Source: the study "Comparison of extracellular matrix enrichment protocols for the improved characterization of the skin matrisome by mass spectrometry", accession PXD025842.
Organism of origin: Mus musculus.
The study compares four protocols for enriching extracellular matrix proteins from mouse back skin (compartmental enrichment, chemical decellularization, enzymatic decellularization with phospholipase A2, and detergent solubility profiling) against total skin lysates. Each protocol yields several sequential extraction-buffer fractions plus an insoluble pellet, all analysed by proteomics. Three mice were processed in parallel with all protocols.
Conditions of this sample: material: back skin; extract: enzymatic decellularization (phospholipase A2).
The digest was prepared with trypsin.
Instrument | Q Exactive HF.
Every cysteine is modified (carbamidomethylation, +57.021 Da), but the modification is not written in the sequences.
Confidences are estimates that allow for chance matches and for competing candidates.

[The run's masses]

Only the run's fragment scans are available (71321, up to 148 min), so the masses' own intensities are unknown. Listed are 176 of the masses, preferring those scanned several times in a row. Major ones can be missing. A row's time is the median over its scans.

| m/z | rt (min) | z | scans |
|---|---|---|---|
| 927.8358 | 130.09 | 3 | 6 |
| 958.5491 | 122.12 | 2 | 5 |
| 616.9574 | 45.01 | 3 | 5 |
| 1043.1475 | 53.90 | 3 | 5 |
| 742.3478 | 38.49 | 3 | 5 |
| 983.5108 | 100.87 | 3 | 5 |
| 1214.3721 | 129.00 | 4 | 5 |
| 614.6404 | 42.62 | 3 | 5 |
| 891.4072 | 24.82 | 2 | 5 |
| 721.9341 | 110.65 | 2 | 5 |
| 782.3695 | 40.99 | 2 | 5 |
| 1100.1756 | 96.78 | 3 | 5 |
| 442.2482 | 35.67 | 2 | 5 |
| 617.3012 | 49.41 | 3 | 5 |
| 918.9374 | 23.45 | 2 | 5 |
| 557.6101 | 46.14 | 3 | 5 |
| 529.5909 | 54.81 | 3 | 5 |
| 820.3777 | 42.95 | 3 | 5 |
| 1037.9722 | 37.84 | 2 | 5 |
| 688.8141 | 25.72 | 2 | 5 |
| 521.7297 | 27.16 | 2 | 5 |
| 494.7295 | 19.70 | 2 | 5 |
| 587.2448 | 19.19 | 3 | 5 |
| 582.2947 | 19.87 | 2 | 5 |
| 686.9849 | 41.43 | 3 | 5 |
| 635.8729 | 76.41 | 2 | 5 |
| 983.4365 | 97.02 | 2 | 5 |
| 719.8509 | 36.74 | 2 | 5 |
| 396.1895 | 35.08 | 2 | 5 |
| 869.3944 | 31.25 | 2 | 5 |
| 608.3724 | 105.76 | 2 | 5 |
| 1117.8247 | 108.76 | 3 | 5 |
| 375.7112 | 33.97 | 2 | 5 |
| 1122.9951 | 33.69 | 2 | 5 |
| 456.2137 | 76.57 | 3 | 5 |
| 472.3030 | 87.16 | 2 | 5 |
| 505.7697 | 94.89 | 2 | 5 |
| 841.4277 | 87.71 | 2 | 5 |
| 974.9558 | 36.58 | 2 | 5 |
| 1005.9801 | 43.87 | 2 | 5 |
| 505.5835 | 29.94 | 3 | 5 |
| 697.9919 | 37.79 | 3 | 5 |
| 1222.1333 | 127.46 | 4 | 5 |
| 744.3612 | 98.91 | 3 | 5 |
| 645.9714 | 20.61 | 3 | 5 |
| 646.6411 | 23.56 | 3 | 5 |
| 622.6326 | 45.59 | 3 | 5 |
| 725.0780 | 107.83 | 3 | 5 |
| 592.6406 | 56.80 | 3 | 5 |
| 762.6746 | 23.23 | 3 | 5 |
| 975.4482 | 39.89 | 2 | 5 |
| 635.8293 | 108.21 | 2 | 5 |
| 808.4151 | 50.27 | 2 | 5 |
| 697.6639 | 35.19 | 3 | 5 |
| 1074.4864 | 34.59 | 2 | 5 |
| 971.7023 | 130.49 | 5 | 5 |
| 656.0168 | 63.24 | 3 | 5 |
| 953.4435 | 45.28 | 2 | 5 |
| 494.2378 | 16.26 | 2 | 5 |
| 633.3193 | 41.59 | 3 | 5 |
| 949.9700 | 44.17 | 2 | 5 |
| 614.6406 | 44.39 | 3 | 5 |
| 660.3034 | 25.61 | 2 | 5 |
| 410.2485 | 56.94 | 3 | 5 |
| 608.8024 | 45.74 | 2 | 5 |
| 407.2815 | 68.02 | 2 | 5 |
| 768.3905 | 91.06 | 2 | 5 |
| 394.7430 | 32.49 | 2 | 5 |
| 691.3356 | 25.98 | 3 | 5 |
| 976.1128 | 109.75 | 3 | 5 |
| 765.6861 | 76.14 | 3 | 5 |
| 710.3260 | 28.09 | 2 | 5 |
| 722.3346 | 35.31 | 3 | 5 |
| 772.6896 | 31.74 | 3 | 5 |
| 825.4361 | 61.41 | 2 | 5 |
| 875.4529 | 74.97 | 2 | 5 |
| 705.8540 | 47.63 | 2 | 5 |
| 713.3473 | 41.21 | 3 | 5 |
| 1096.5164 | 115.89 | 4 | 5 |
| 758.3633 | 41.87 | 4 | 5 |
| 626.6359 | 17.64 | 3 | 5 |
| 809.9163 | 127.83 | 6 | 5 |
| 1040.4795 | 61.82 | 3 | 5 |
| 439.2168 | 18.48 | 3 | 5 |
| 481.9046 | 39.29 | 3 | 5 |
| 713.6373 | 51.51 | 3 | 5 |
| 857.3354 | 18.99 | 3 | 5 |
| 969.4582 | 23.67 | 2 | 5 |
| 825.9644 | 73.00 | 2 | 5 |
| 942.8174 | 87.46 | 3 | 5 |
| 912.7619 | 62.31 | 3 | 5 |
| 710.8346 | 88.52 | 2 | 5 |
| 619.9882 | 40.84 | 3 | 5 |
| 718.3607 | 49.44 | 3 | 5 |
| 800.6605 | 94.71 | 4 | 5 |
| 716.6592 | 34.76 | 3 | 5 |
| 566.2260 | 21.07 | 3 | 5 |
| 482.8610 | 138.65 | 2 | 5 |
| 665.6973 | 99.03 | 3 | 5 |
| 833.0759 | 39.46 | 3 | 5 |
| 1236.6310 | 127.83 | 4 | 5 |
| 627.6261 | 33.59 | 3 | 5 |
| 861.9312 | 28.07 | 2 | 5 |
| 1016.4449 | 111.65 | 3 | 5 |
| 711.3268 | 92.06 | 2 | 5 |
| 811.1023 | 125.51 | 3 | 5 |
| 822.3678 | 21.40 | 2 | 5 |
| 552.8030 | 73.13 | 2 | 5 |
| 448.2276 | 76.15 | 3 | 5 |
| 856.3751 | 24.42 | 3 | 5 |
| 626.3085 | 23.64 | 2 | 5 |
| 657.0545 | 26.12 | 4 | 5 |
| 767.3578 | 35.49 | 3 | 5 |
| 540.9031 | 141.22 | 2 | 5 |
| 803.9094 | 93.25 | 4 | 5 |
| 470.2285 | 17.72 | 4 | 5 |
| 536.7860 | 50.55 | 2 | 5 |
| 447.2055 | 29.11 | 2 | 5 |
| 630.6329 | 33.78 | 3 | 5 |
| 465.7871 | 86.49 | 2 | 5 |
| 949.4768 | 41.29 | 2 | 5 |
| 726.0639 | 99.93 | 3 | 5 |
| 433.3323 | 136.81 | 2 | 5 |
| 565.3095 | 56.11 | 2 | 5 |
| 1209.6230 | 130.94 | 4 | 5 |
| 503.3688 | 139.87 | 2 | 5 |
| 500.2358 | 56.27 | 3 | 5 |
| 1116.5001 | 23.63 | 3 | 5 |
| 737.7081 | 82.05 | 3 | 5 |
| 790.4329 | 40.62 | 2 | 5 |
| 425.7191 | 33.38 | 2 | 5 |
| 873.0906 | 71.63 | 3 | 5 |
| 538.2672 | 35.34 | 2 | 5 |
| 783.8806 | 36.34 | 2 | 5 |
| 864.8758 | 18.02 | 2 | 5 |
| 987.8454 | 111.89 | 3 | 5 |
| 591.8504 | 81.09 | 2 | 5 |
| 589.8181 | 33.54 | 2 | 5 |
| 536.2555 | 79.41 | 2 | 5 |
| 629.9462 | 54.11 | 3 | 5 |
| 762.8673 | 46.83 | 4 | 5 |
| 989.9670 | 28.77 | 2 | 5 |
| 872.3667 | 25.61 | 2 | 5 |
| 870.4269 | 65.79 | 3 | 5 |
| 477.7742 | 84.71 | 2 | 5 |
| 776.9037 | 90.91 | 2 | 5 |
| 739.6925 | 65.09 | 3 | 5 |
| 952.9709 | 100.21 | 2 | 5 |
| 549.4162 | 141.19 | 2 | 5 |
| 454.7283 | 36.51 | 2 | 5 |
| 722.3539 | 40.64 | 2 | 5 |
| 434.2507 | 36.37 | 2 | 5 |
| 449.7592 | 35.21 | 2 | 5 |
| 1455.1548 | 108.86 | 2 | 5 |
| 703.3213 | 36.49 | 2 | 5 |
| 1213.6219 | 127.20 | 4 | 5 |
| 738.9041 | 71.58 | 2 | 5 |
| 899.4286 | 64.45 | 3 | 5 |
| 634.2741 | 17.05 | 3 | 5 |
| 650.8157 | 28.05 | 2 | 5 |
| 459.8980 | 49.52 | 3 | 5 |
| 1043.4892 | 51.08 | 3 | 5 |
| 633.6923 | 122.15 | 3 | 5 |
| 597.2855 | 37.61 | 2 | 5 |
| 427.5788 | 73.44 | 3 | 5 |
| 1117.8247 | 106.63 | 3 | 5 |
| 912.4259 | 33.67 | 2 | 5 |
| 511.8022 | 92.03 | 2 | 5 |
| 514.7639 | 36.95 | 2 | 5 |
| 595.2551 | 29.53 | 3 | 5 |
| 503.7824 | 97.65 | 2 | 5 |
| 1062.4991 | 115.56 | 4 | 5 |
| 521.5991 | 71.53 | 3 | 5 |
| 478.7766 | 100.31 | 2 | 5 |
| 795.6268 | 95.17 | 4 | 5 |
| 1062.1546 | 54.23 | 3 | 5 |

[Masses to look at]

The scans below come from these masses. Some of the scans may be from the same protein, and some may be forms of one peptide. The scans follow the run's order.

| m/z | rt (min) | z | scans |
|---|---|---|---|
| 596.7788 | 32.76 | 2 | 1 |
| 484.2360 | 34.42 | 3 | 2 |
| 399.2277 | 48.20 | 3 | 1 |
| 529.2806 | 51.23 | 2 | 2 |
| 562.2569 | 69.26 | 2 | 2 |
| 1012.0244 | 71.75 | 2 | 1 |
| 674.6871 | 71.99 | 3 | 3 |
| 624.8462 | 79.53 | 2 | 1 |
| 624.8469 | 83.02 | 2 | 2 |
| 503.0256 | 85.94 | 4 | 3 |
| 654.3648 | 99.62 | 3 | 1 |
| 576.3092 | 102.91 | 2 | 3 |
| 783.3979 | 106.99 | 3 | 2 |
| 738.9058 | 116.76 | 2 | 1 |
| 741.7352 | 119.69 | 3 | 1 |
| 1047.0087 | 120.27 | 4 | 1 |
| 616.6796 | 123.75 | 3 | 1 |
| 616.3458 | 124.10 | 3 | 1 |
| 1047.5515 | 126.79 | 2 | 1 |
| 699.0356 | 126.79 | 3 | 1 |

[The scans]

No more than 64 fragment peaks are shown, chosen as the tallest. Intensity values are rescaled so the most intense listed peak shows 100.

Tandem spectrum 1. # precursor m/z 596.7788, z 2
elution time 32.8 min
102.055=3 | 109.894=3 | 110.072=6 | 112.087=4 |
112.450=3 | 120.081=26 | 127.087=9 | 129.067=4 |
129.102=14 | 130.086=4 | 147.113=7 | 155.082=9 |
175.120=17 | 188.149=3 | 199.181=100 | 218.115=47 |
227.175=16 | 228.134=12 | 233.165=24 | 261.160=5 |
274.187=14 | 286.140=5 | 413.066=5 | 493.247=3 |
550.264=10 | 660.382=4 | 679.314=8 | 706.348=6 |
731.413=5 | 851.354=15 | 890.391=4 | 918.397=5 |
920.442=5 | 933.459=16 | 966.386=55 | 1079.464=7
Match: LIDGDEGSCVK, 99%
Protein: Keratin, type I cytoskeletal 27 (Krt27, Q9Z320) (or a close relative)
Assigned peaks: y1 = 147.113, y4 = 493.247, y5 = 550.264, y6 = 679.314, y8 = 851.354, y9 = 966.386, y10 = 1079.464, b2 = 227.175, y1-H2O = 129.102, y1-NH3 = 130.086, a2 = 199.181, int(IDG) = 286.140, imm. E = 102.055

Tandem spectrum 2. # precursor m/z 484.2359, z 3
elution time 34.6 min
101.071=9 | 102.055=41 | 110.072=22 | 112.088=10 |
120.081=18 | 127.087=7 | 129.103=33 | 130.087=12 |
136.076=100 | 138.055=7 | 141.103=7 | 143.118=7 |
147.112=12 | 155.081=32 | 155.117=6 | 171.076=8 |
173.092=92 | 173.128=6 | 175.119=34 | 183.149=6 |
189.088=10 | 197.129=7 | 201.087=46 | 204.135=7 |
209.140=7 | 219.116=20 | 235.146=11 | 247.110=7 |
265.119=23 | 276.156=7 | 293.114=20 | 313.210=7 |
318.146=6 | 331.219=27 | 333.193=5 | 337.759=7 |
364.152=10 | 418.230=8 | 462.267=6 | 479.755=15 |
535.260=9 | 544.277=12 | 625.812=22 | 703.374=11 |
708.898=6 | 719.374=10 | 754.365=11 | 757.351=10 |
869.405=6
Match: AEYEALAEQN[+0.9840]RR, 70%; or something unlisted, 30%
Protein: Keratin, type I cytoskeletal 27 (Krt27, Q9Z320) (or a close relative), if the peptide is right
Assigned peaks: y1 = 175.119, y2 = 331.219, y8 2+ = 479.755, y9 2+ = 544.277, y10 2+ = 625.812, b2 = 201.087, b3 = 364.152, y2-H2O = 313.210, y6-NH3 = 757.351, a2 = 173.092, int(EY-CO) = 265.119, int(EY) = 293.114, imm. Q = 101.071, imm. E = 102.055, imm. R-NH3 = 112.088, imm. Y = 136.076

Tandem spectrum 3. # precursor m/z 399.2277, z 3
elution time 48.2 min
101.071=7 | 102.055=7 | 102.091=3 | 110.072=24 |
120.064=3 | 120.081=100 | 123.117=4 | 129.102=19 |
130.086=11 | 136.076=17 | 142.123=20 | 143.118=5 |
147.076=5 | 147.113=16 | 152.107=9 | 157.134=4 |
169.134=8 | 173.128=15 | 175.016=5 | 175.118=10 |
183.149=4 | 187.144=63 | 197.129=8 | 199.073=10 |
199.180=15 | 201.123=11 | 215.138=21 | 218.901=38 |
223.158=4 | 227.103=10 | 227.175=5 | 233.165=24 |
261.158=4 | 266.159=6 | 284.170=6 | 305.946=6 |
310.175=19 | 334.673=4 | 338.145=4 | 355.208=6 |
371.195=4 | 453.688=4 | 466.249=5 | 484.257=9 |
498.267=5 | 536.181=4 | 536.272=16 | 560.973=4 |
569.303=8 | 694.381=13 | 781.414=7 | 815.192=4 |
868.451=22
Match: LTISSPLEAHK, 99%
Protein: Splicing factor 3B subunit 3 (Sf3b3, Q921M3)
Assigned peaks: y1 = 147.113, y2 = 284.170, y3 = 355.208, y4 = 484.257, y6 = 694.381, y7 = 781.414, y8 = 868.451, b2 = 215.138, y1-H2O = 129.102, y1-NH3 = 130.086, y2-H2O = 266.159, y4-H2O = 466.249, b2-H2O = 197.129, a2 = 187.144, int(EAH) = 338.145, imm. E = 102.055, imm. H = 110.072

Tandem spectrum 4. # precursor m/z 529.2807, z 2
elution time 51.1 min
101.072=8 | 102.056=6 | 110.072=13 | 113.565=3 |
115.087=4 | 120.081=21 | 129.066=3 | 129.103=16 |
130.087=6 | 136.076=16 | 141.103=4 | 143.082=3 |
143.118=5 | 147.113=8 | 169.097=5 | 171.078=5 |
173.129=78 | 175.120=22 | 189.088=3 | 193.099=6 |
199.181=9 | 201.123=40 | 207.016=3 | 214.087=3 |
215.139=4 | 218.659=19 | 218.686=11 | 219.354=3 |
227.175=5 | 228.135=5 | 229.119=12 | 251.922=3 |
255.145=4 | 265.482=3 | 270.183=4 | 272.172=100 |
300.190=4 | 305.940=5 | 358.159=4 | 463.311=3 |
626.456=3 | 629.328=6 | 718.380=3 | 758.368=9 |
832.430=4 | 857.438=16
Match: TVVEELDPR, 50%; or TVVEEIDPR, 50%
Protein: Keratin, type I cytoskeletal 27 (Krt27, Q9Z320) (or a close relative)
Assigned peaks, taking the likeliest candidate: y1 = 175.120, y2 = 272.172, y5 = 629.328, y6 = 758.368, y7 = 857.438, b2 = 201.123, b3 = 300.190, y2-NH3 = 255.145, a2 = 173.129, int(VE) = 229.119, int(VEE) = 358.159, imm. E = 102.056

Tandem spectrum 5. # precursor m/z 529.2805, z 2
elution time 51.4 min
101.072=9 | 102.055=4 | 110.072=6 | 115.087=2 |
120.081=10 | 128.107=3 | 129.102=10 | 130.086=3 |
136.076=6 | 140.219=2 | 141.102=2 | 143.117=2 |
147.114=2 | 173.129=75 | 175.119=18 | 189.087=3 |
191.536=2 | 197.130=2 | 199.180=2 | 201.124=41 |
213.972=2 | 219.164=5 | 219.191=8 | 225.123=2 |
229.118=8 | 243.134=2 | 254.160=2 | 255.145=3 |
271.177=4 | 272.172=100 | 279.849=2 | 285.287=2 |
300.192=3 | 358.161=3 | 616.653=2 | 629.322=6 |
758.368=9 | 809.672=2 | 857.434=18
Match: TVVEELDPR, 50%; or TVVEEIDPR, 50%
Protein: Keratin, type I cytoskeletal 27 (Krt27, Q9Z320) (or a close relative)
Assigned peaks, taking the likeliest candidate: y1 = 175.119, y2 = 272.172, y5 = 629.322, y6 = 758.368, y7 = 857.434, b2 = 201.124, b3 = 300.192, y2-H2O = 254.160, y2-NH3 = 255.145, a2 = 173.129, int(EL-H2O) = 225.123, int(VE) = 229.118, int(EL) = 243.134, int(VEE) = 358.161, imm. E = 102.055

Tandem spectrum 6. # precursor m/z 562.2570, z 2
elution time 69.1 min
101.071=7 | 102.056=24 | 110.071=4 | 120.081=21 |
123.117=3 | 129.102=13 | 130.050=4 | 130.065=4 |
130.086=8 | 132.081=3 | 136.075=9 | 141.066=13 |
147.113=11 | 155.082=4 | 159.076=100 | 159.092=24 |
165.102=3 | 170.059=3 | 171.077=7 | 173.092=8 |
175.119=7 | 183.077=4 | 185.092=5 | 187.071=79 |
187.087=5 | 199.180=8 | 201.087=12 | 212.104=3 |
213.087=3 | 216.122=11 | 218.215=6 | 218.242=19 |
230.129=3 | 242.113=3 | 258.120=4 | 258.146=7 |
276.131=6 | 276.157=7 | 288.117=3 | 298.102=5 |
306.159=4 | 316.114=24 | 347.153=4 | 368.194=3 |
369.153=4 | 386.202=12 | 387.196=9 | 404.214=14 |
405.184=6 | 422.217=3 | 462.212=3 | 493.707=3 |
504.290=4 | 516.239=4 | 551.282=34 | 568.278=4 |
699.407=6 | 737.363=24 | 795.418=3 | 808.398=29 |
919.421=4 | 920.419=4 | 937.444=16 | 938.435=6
Match: DAEAWFQEK, 99%
Protein: Keratin, type I cytoskeletal 27 (Krt27, Q9Z320) (or a close relative)
Assigned peaks: y1 = 147.113, y2 = 276.157, y3 = 404.214, y4 = 551.282, y5 = 737.363, y6 = 808.398, y7 = 937.444, b2 = 187.071, b3 = 316.114, y1-H2O = 129.102, y1-NH3 = 130.086, y2-H2O = 258.146, y3-H2O = 386.202, y7-NH3 = 920.419, b3-H2O = 298.102, a2 = 159.076, a3 = 288.117, int(AE-CO) = 173.092, int(AE-H2O) = 183.077, int(AE) = 201.087, int(WFQ) = 462.212, imm. Q = 101.071, imm. E = 102.056, imm. F = 120.081, imm. W = 159.092

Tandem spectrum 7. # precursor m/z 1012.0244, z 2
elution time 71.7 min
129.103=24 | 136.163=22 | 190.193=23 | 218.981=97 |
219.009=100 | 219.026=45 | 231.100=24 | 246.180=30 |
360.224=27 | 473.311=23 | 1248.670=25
Match: TETEGQKLEYEQLLNVK with an M+1 precursor, 90%
Protein: Keratin, type I cytoskeletal 27 (Krt27, Q9Z320) (or a close relative)
Assigned peaks: y2 = 246.180, y3 = 360.224, y4 = 473.311, y10 = 1248.670, b2 = 231.100, y1-H2O = 129.103

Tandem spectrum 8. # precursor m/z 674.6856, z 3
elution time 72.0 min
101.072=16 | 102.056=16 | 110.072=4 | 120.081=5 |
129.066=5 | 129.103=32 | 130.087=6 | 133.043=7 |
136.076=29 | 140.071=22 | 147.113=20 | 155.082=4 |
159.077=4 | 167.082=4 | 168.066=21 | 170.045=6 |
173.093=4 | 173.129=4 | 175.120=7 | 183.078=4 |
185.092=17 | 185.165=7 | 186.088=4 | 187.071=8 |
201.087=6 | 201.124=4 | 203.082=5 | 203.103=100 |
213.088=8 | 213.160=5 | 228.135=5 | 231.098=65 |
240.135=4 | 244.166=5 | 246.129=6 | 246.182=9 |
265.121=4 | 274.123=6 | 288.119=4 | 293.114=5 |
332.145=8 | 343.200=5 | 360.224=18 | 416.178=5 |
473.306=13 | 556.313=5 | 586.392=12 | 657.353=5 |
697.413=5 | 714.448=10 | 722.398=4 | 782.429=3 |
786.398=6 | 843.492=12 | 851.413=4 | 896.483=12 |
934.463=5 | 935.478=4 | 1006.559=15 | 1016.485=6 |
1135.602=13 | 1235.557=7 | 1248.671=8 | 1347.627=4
Match: TETEGQKLEYEQLLNVK, 99%
Protein: Keratin, type I cytoskeletal 27 (Krt27, Q9Z320) (or a close relative)
Assigned peaks: y1 = 147.113, y2 = 246.182, y3 = 360.224, y4 = 473.306, y5 = 586.392, y6 = 714.448, y7 = 843.492, y8 = 1006.559, y9 = 1135.602, y10 = 1248.671, y15 2+ = 896.483, b2 = 231.098, b3 = 332.145, b9 = 1016.485, y1-H2O = 129.103, y1-NH3 = 130.087, y3-NH3 = 343.200, b2-H2O = 213.088, a2 = 203.103, int(EG-CO) = 159.077, int(GQ) = 186.088, int(EG) = 187.071, int(LN) = 228.135, int(TEG) = 288.119, int(EY) = 293.114, int(TEGQ) = 416.178, imm. Q = 101.072, imm. E = 102.056, imm. Y = 136.076

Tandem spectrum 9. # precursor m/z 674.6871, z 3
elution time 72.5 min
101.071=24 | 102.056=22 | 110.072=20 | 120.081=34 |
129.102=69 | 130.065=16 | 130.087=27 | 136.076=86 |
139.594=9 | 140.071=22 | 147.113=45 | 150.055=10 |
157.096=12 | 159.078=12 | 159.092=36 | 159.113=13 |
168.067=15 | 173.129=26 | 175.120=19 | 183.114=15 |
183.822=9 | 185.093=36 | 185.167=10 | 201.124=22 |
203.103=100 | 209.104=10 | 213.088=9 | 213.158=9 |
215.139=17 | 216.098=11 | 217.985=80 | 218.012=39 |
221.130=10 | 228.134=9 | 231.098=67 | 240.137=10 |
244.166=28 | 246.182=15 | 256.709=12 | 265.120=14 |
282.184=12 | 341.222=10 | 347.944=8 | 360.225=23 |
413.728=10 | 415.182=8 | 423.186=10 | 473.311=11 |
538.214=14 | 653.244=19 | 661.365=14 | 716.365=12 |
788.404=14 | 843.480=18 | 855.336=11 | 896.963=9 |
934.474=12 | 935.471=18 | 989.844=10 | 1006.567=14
The same precursor as scan 8 and at about the same time. Shared peaks include that scan's b2, y1, y2, y3, y4 and y8.
Match: TETEGQKLEYEQLLNVK, 90%
Protein: Keratin, type I cytoskeletal 27 (Krt27, Q9Z320) (or a close relative)
Assigned peaks: y1 = 147.113, y2 = 246.182, y3 = 360.225, y4 = 473.311, y8 = 1006.567, b2 = 231.098, y1-H2O = 129.102, y1-NH3 = 130.087, b2-H2O = 213.088, a2 = 203.103, int(LLN) = 341.222, imm. Q = 101.071, imm. E = 102.056, imm. Y = 136.076

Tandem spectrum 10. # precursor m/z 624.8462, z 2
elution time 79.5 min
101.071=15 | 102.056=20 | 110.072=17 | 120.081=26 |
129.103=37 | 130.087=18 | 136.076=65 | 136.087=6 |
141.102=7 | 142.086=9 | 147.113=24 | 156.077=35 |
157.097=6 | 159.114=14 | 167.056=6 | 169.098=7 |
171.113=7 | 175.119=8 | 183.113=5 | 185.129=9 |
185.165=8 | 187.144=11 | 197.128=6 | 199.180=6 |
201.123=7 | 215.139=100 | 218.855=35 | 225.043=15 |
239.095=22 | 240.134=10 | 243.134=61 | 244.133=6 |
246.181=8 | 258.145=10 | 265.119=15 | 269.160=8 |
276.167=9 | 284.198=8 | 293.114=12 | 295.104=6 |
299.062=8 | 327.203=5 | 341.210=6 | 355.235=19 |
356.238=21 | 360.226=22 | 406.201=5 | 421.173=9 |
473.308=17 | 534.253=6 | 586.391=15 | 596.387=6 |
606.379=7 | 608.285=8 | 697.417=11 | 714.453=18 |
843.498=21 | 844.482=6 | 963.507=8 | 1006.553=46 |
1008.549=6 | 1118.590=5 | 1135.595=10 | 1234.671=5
Against scan 8, the neutral mass is about 773.36 Da lighter. The peaks in common include that scan's y2, y3, y4, y5, y6, y7, y8 and y9. Moved by the same mass: scan 8's b9 to 243.134 (b2 here).
Match: LEYEQLLNVK, 99%
Protein: Keratin, type I cytoskeletal 27 (Krt27, Q9Z320) (or a close relative)
Assigned peaks: y1 = 147.113, y2 = 246.181, y3 = 360.226, y4 = 473.308, y5 = 586.391, y6 = 714.453, y7 = 843.498, y8 = 1006.553, y9 = 1135.595, b2 = 243.134, b3 = 406.201, y1-H2O = 129.103, y1-NH3 = 130.087, y6-NH3 = 697.417, y9-NH3 = 1118.590, a2 = 215.139, int(EY-CO) = 265.119, int(EY) = 293.114, int(LNV) = 327.203, int(QLL) = 355.235, int(YEQ) = 421.173, int(YEQL) = 534.253, imm. Q = 101.071, imm. E = 102.056, imm. Y = 136.076

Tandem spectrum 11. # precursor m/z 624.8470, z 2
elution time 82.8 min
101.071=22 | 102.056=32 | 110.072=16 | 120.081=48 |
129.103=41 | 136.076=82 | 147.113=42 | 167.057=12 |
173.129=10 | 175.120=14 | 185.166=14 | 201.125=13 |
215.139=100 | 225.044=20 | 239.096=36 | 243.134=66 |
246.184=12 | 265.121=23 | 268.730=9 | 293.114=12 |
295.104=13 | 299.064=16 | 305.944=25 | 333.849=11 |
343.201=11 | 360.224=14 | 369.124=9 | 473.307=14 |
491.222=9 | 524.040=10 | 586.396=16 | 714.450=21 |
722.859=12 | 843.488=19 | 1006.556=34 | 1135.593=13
The same precursor as scan 10, but 3 min later. The peaks in common include scan 10's y2, y3, y4, y5, y6, y7, y8 and y9.
Match: LEYEQLLNVK, 99%
Protein: Keratin, type I cytoskeletal 27 (Krt27, Q9Z320) (or a close relative)
Assigned peaks: y1 = 147.113, y2 = 246.184, y3 = 360.224, y4 = 473.307, y5 = 586.396, y6 = 714.450, y7 = 843.488, y8 = 1006.556, y9 = 1135.593, b2 = 243.134, y1-H2O = 129.103, y3-NH3 = 343.201, a2 = 215.139, int(EY) = 293.114, imm. Q = 101.071, imm. E = 102.056, imm. Y = 136.076

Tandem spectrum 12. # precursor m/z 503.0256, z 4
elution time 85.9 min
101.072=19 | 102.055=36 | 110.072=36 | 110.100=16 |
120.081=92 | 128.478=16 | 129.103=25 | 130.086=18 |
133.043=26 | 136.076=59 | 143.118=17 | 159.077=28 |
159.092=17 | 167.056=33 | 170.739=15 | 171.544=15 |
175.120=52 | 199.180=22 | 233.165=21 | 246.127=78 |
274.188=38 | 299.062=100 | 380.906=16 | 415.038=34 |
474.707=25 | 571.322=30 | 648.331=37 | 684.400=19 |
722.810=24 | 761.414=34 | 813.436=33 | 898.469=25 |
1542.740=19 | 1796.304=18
Match: DSRLVLEVAQHLGESTVR, 90%
Protein: ATP synthase F(1) complex catalytic subunit beta, mitochondrial (Atp5f1b, P56480)
Assigned peaks: y1 = 175.120, y2 = 274.188, y6 = 648.331, y7 = 761.414, y8 = 898.469, b5 = 571.322, b6 = 684.400, b7 = 813.436, imm. E = 102.055, imm. H = 110.072

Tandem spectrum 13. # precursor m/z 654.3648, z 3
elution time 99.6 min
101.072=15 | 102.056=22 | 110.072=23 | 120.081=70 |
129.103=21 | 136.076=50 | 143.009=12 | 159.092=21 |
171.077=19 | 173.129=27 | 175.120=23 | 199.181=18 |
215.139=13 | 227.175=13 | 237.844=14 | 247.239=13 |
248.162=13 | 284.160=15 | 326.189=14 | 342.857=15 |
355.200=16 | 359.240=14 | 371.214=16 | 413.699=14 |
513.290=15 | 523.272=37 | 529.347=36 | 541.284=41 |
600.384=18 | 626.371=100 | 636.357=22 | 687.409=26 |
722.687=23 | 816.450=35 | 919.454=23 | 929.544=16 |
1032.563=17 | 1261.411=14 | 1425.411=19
Match: QISRDYGVLLESAGIALR, 90%
Protein: Thioredoxin-dependent peroxide reductase, mitochondrial (Prdx3, P20108)
Assigned peaks: y1 = 175.120, y3 = 359.240, y5 = 529.347, y6 = 600.384, y7 = 687.409, y8 = 816.450, y9 = 929.544, b8 = 919.454, b9 = 1032.563, a1 = 101.072, imm. E = 102.056, imm. Y = 136.076

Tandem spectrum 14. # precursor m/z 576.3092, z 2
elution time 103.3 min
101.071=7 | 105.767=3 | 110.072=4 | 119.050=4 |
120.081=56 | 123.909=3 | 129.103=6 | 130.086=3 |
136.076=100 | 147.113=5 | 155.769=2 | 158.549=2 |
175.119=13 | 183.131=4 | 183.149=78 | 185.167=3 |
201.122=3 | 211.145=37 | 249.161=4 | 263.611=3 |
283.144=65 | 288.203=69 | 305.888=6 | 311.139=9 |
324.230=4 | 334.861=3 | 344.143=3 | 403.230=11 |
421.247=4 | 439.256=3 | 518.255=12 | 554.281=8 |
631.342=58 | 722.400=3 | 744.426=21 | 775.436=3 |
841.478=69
Match: YFPIIDDLR, 99%
Protein: Keratin, type I cytoskeletal 27 (Krt27, Q9Z320) (or a close relative)
Assigned peaks: y1 = 175.119, y2 = 288.203, y3 = 403.230, y4 = 518.255, y5 = 631.342, y6 = 744.426, y7 = 841.478, y7 2+ = 421.247, b2 = 311.139, a2 = 283.144, int(PI-CO) = 183.149, int(PI) = 211.145, int(PII) = 324.230, int(IDD) = 344.143, int(PIID) = 439.256, int(PIIDD) = 554.281, imm. F = 120.081, imm. Y = 136.076

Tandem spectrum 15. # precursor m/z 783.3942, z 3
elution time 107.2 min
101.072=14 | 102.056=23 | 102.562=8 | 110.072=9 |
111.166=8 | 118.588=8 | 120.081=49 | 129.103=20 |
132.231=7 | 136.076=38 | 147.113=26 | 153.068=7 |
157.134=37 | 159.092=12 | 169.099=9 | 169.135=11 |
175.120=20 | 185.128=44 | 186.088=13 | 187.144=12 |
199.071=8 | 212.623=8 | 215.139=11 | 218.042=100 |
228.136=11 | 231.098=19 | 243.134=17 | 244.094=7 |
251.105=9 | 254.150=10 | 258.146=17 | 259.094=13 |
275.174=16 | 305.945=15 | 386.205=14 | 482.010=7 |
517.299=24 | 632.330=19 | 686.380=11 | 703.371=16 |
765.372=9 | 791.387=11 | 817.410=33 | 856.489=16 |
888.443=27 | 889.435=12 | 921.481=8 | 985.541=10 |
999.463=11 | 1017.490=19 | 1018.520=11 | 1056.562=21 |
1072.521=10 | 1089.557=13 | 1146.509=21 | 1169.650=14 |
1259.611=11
Match: LASYLENVQALEEANADLEQK, 99%
Protein: Keratin, type I cytoskeletal 27 (Krt27, Q9Z320) (or a close relative)
Assigned peaks: y1 = 147.113, y2 = 275.174, y4 = 517.299, y5 = 632.330, y6 = 703.371, y7 = 817.410, y8 = 888.443, y9 = 1017.490, y10 = 1146.509, y11 = 1259.611, b2 = 185.128, b7 = 791.387, b9 = 1018.520, b10 = 1089.557, y1-H2O = 129.103, y2-NH3 = 258.146, y3-H2O = 386.205, y9-H2O = 999.463, b3-H2O = 254.150, b10-NH3 = 1072.521, a2 = 157.134, int(AN) = 186.088, int(LE-CO) = 215.139, int(VQ) = 228.136, int(EE-CO) = 231.098, int(LE) = 243.134, int(EN) = 244.094, int(SY) = 251.105, int(EE) = 259.094, imm. Q = 101.072, imm. E = 102.056, imm. Y = 136.076

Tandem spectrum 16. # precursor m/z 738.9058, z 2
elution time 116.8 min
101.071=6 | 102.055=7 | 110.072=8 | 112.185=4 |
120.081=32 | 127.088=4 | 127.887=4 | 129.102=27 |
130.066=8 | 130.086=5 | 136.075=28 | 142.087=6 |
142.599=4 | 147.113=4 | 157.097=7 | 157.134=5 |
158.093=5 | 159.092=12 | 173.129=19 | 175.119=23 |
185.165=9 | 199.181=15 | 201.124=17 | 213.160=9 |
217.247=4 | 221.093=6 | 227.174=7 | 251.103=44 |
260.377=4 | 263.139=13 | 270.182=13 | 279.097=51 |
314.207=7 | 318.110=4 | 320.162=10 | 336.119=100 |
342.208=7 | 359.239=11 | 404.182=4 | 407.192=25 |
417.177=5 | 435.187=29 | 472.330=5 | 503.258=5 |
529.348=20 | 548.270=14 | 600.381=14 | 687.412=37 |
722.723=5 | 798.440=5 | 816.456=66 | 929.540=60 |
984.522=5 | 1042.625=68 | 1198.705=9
Relative to scan 13, the neutral mass is about 484.28 Da lighter. The peaks in common include that scan's y1, y3, y5, y6, y7, y8 and y9. Moved by the same mass: scan 13's b8 to 435.187 (b4 here).
Match: DYGVLLESAGIALR, 99%
Protein: Thioredoxin-dependent peroxide reductase, mitochondrial (Prdx3, P20108)
Assigned peaks: y1 = 175.119, y3 = 359.239, y5 = 529.348, y6 = 600.381, y7 = 687.412, y8 = 816.456, y9 = 929.540, y10 = 1042.625, y12 = 1198.705, b2 = 279.097, b3 = 336.119, b4 = 435.187, b5 = 548.270, y1-NH3 = 158.093, y8-H2O = 798.440, b3-H2O = 318.110, b4-H2O = 417.177, a2 = 251.103, a4 = 407.192, int(GV-CO) = 129.102, int(GV) = 157.097, int(VL-CO) = 185.165, int(LL-CO) = 199.181, int(VL) = 213.160, int(YG) = 221.093, int(LL) = 227.174, int(GVL) = 270.182, int(YGV) = 320.162, imm. E = 102.055, imm. Y = 136.075

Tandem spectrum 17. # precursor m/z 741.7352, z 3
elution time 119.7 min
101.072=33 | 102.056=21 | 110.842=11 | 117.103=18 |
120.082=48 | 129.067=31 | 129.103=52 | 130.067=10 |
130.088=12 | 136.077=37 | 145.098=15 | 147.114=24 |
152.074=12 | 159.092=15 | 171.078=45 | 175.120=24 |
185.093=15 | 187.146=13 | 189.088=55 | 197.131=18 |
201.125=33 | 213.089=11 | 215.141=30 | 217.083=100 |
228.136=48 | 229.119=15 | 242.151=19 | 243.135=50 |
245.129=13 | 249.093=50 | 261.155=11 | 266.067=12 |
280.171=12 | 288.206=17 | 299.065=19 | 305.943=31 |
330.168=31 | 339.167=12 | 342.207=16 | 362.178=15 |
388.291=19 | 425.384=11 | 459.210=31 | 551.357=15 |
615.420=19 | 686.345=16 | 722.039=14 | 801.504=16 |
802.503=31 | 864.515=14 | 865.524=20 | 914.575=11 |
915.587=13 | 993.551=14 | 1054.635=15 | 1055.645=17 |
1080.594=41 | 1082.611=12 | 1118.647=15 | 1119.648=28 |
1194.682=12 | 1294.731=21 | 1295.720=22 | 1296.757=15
Match: TDLEVQLETLSEELAYLKK with an M+1 precursor, 99%
Protein: Keratin, type I cytoskeletal 27 (Krt27, Q9Z320) (or a close relative)
Assigned peaks: y1 = 147.114, y3 = 388.291, y4 = 551.357, y7 = 864.515, y8 = 993.551, y9 = 1080.594, y11 = 1294.731, b2 = 217.083, b3 = 330.168, b4 = 459.210, b6 = 686.345, y1-H2O = 129.103, y1-NH3 = 130.088, a2 = 189.088, imm. Q = 101.072, imm. E = 102.056, imm. Y = 136.077, y7 isotope = 865.524

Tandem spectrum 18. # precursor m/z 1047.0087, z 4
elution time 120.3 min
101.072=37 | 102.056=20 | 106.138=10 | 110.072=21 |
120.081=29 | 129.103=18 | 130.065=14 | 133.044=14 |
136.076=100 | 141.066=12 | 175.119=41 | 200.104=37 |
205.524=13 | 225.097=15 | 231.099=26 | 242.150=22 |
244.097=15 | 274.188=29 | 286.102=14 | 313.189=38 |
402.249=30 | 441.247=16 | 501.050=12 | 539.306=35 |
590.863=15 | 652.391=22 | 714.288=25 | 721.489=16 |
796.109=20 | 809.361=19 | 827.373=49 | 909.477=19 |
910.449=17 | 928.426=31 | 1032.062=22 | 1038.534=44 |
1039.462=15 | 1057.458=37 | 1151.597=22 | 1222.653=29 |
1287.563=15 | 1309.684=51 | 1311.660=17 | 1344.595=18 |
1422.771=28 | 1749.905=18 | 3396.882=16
Match: HSLECSLTETEGNYCTQLAQIQAQISALEEQLHQVR, 99%
Protein: Keratin, type I cytoskeletal 27 (Krt27, Q9Z320) (or a close relative)
Assigned peaks: y1 = 175.119, y2 = 274.188, y3 = 402.249, y4 = 539.306, y5 = 652.391, y7 = 909.477, y8 = 1038.534, y10 = 1222.653, y11 = 1309.684, y12 = 1422.771, y15 = 1749.905, b2 = 225.097, b6 = 714.288, b7 = 827.373, b8 = 928.426, b9 = 1057.458, b11 = 1287.563, b12 = 1344.595, b7-H2O = 809.361, b9-H2O = 1039.462, int(AQ) = 200.104, int(TE) = 231.099, int(QL) = 242.150, int(QLA) = 313.189, int(QLAQ) = 441.247, imm. Q = 101.072, imm. E = 102.056, imm. H = 110.072, imm. C(cam) = 133.044, imm. Y = 136.076

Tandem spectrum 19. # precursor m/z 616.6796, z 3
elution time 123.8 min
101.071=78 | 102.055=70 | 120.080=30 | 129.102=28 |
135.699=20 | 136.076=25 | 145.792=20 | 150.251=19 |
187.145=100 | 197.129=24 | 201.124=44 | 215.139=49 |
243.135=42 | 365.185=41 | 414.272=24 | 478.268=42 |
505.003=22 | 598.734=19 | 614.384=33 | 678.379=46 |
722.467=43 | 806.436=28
Match: TLQTLEIELQSLLAM[+15.9949]K with an M+1 precursor, 90%
Protein: Keratin, type I cytoskeletal 27 (Krt27, Q9Z320) (or a close relative)
Assigned peaks: y3 = 365.185, y4 = 478.268, y6 = 678.379, y7 = 806.436, b2 = 215.139, y1-H2O = 129.102, y4-CH4SO = 414.272, y6-CH4SO = 614.384, b2-H2O = 197.129, a2 = 187.145, imm. Q = 101.071, imm. E = 102.055

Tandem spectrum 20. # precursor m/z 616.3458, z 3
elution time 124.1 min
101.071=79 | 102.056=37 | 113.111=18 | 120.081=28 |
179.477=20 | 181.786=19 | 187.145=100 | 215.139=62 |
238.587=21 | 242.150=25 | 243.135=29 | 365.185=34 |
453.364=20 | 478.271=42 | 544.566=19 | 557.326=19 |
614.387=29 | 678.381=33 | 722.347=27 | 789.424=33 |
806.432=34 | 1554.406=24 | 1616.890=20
Match: TLQTLEIELQSLLAM[+15.9949]K, 90%
Protein: Keratin, type I cytoskeletal 27 (Krt27, Q9Z320) (or a close relative)
Assigned peaks: y3 = 365.185, y4 = 478.271, y6 = 678.381, y7 = 806.432, b2 = 215.139, b5 = 557.326, y6-CH4SO = 614.387, y7-NH3 = 789.424, a2 = 187.145, int(LQ) = 242.150, int(LE) = 243.135, imm. Q = 101.071, imm. E = 102.056

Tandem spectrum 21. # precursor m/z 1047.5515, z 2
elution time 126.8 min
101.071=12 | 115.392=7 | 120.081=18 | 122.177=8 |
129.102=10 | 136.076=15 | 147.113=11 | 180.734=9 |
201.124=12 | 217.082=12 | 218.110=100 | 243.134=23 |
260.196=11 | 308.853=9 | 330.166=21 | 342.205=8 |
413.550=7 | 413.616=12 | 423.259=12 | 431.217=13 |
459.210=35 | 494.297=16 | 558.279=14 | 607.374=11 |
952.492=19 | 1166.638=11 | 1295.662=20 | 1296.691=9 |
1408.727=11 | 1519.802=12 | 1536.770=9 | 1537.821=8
Match: TDLEVQLETLSEELAYLK, 99%
Protein: Keratin, type I cytoskeletal 27 (Krt27, Q9Z320) (or a close relative)
Assigned peaks: y1 = 147.113, y2 = 260.196, y3 = 423.259, y4 = 494.297, y5 = 607.374, y8 = 952.492, y10 = 1166.638, y11 = 1295.662, b2 = 217.082, b3 = 330.166, b4 = 459.210, b5 = 558.279, y1-H2O = 129.102, y13-NH3 = 1519.802, int(LS) = 201.124, int(LE) = 243.134, int(LEV) = 342.205, imm. Q = 101.071, imm. Y = 136.076

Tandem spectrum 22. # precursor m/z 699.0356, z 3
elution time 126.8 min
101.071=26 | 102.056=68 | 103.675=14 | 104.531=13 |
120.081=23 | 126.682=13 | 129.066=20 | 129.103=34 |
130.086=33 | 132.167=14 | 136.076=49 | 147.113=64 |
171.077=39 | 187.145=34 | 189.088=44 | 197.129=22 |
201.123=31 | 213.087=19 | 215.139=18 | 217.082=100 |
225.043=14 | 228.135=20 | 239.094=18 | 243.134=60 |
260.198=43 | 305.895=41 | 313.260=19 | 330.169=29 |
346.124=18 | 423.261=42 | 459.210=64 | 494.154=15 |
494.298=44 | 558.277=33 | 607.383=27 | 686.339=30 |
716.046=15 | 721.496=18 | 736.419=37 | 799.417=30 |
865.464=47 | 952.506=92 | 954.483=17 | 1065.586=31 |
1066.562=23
Match: TDLEVQLETLSEELAYLK with an M+1 precursor, 99%
Protein: Keratin, type I cytoskeletal 27 (Krt27, Q9Z320) (or a close relative)
Assigned peaks: y1 = 147.113, y2 = 260.198, y3 = 423.261, y4 = 494.298, y5 = 607.383, y6 = 736.419, y7 = 865.464, y8 = 952.506, y9 = 1065.586, b2 = 217.082, b3 = 330.169, b4 = 459.210, b5 = 558.277, b6 = 686.339, b7 = 799.417, y1-H2O = 129.103, y1-NH3 = 130.086, a2 = 189.088, int(TL-CO) = 187.145, int(TL-H2O) = 197.129, int(LS) = 201.123, int(TL) = 215.139, int(VQ) = 228.135, int(LE) = 243.134, int(SEE) = 346.124, imm. Q = 101.071, imm. E = 102.056, imm. Y = 136.076

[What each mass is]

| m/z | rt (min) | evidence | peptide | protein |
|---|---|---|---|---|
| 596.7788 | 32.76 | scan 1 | LIDGDEGSCVK | Krt27 (or a close relative) |
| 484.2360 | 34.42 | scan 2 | AEYEALAEQN[+0.9840]RR (uncertain) | Krt27 (or a close relative), if the peptide is right |
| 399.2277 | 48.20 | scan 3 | LTISSPLEAHK | Sf3b3 |
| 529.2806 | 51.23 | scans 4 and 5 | TVVEELDPR (I or L uncertain) | Krt27 (or a close relative) |
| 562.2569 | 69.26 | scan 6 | DAEAWFQEK | Krt27 (or a close relative) |
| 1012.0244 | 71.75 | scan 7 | TETEGQKLEYEQLLNVK with an M+1 precursor | Krt27 (or a close relative) |
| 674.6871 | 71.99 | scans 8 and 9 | TETEGQKLEYEQLLNVK | Krt27 (or a close relative) |
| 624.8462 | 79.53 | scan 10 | LEYEQLLNVK | Krt27 (or a close relative) |
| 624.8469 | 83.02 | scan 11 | LEYEQLLNVK | Krt27 (or a close relative) |
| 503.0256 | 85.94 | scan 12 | DSRLVLEVAQHLGESTVR | Atp5f1b |
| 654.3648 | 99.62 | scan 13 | QISRDYGVLLESAGIALR | Prdx3 |
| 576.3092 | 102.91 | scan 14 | YFPIIDDLR | Krt27 (or a close relative) |
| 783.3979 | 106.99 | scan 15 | LASYLENVQALEEANADLEQK | Krt27 (or a close relative) |
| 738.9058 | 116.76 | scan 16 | DYGVLLESAGIALR | Prdx3 |
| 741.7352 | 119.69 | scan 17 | TDLEVQLETLSEELAYLKK with an M+1 precursor | Krt27 (or a close relative) |
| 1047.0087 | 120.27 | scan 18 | HSLECSLTETEGNYCTQLAQIQAQISALEEQLHQVR | Krt27 (or a close relative) |
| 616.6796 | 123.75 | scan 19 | TLQTLEIELQSLLAM[+15.9949]K with an M+1 precursor | Krt27 (or a close relative) |
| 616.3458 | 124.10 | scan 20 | TLQTLEIELQSLLAM[+15.9949]K | Krt27 (or a close relative) |
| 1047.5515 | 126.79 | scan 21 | TDLEVQLETLSEELAYLK | Krt27 (or a close relative) |
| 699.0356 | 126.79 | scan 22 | TDLEVQLETLSEELAYLK with an M+1 precursor | Krt27 (or a close relative) |

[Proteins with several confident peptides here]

- Scans 1, 4, 5, 6, 7, 8, 9, 10, 11, 14, 15, 17, 18, 19, 20, 21 and 22: 11 peptides of Keratin, type I cytoskeletal 27 (Krt27, Q9Z320). These scans cover residues 85-105, 128-136, 196-214, 264-272, 300-368, 381-391 and 413-421 of its 448 residues. 4 of the peptides could also come from a close relative. Scan 2 may belong here too.
- Scans 13 and 16: 2 peptides of Thioredoxin-dependent peroxide reductase, mitochondrial (Prdx3, P20108). These scans cover residues 168-185 of its 257 residues.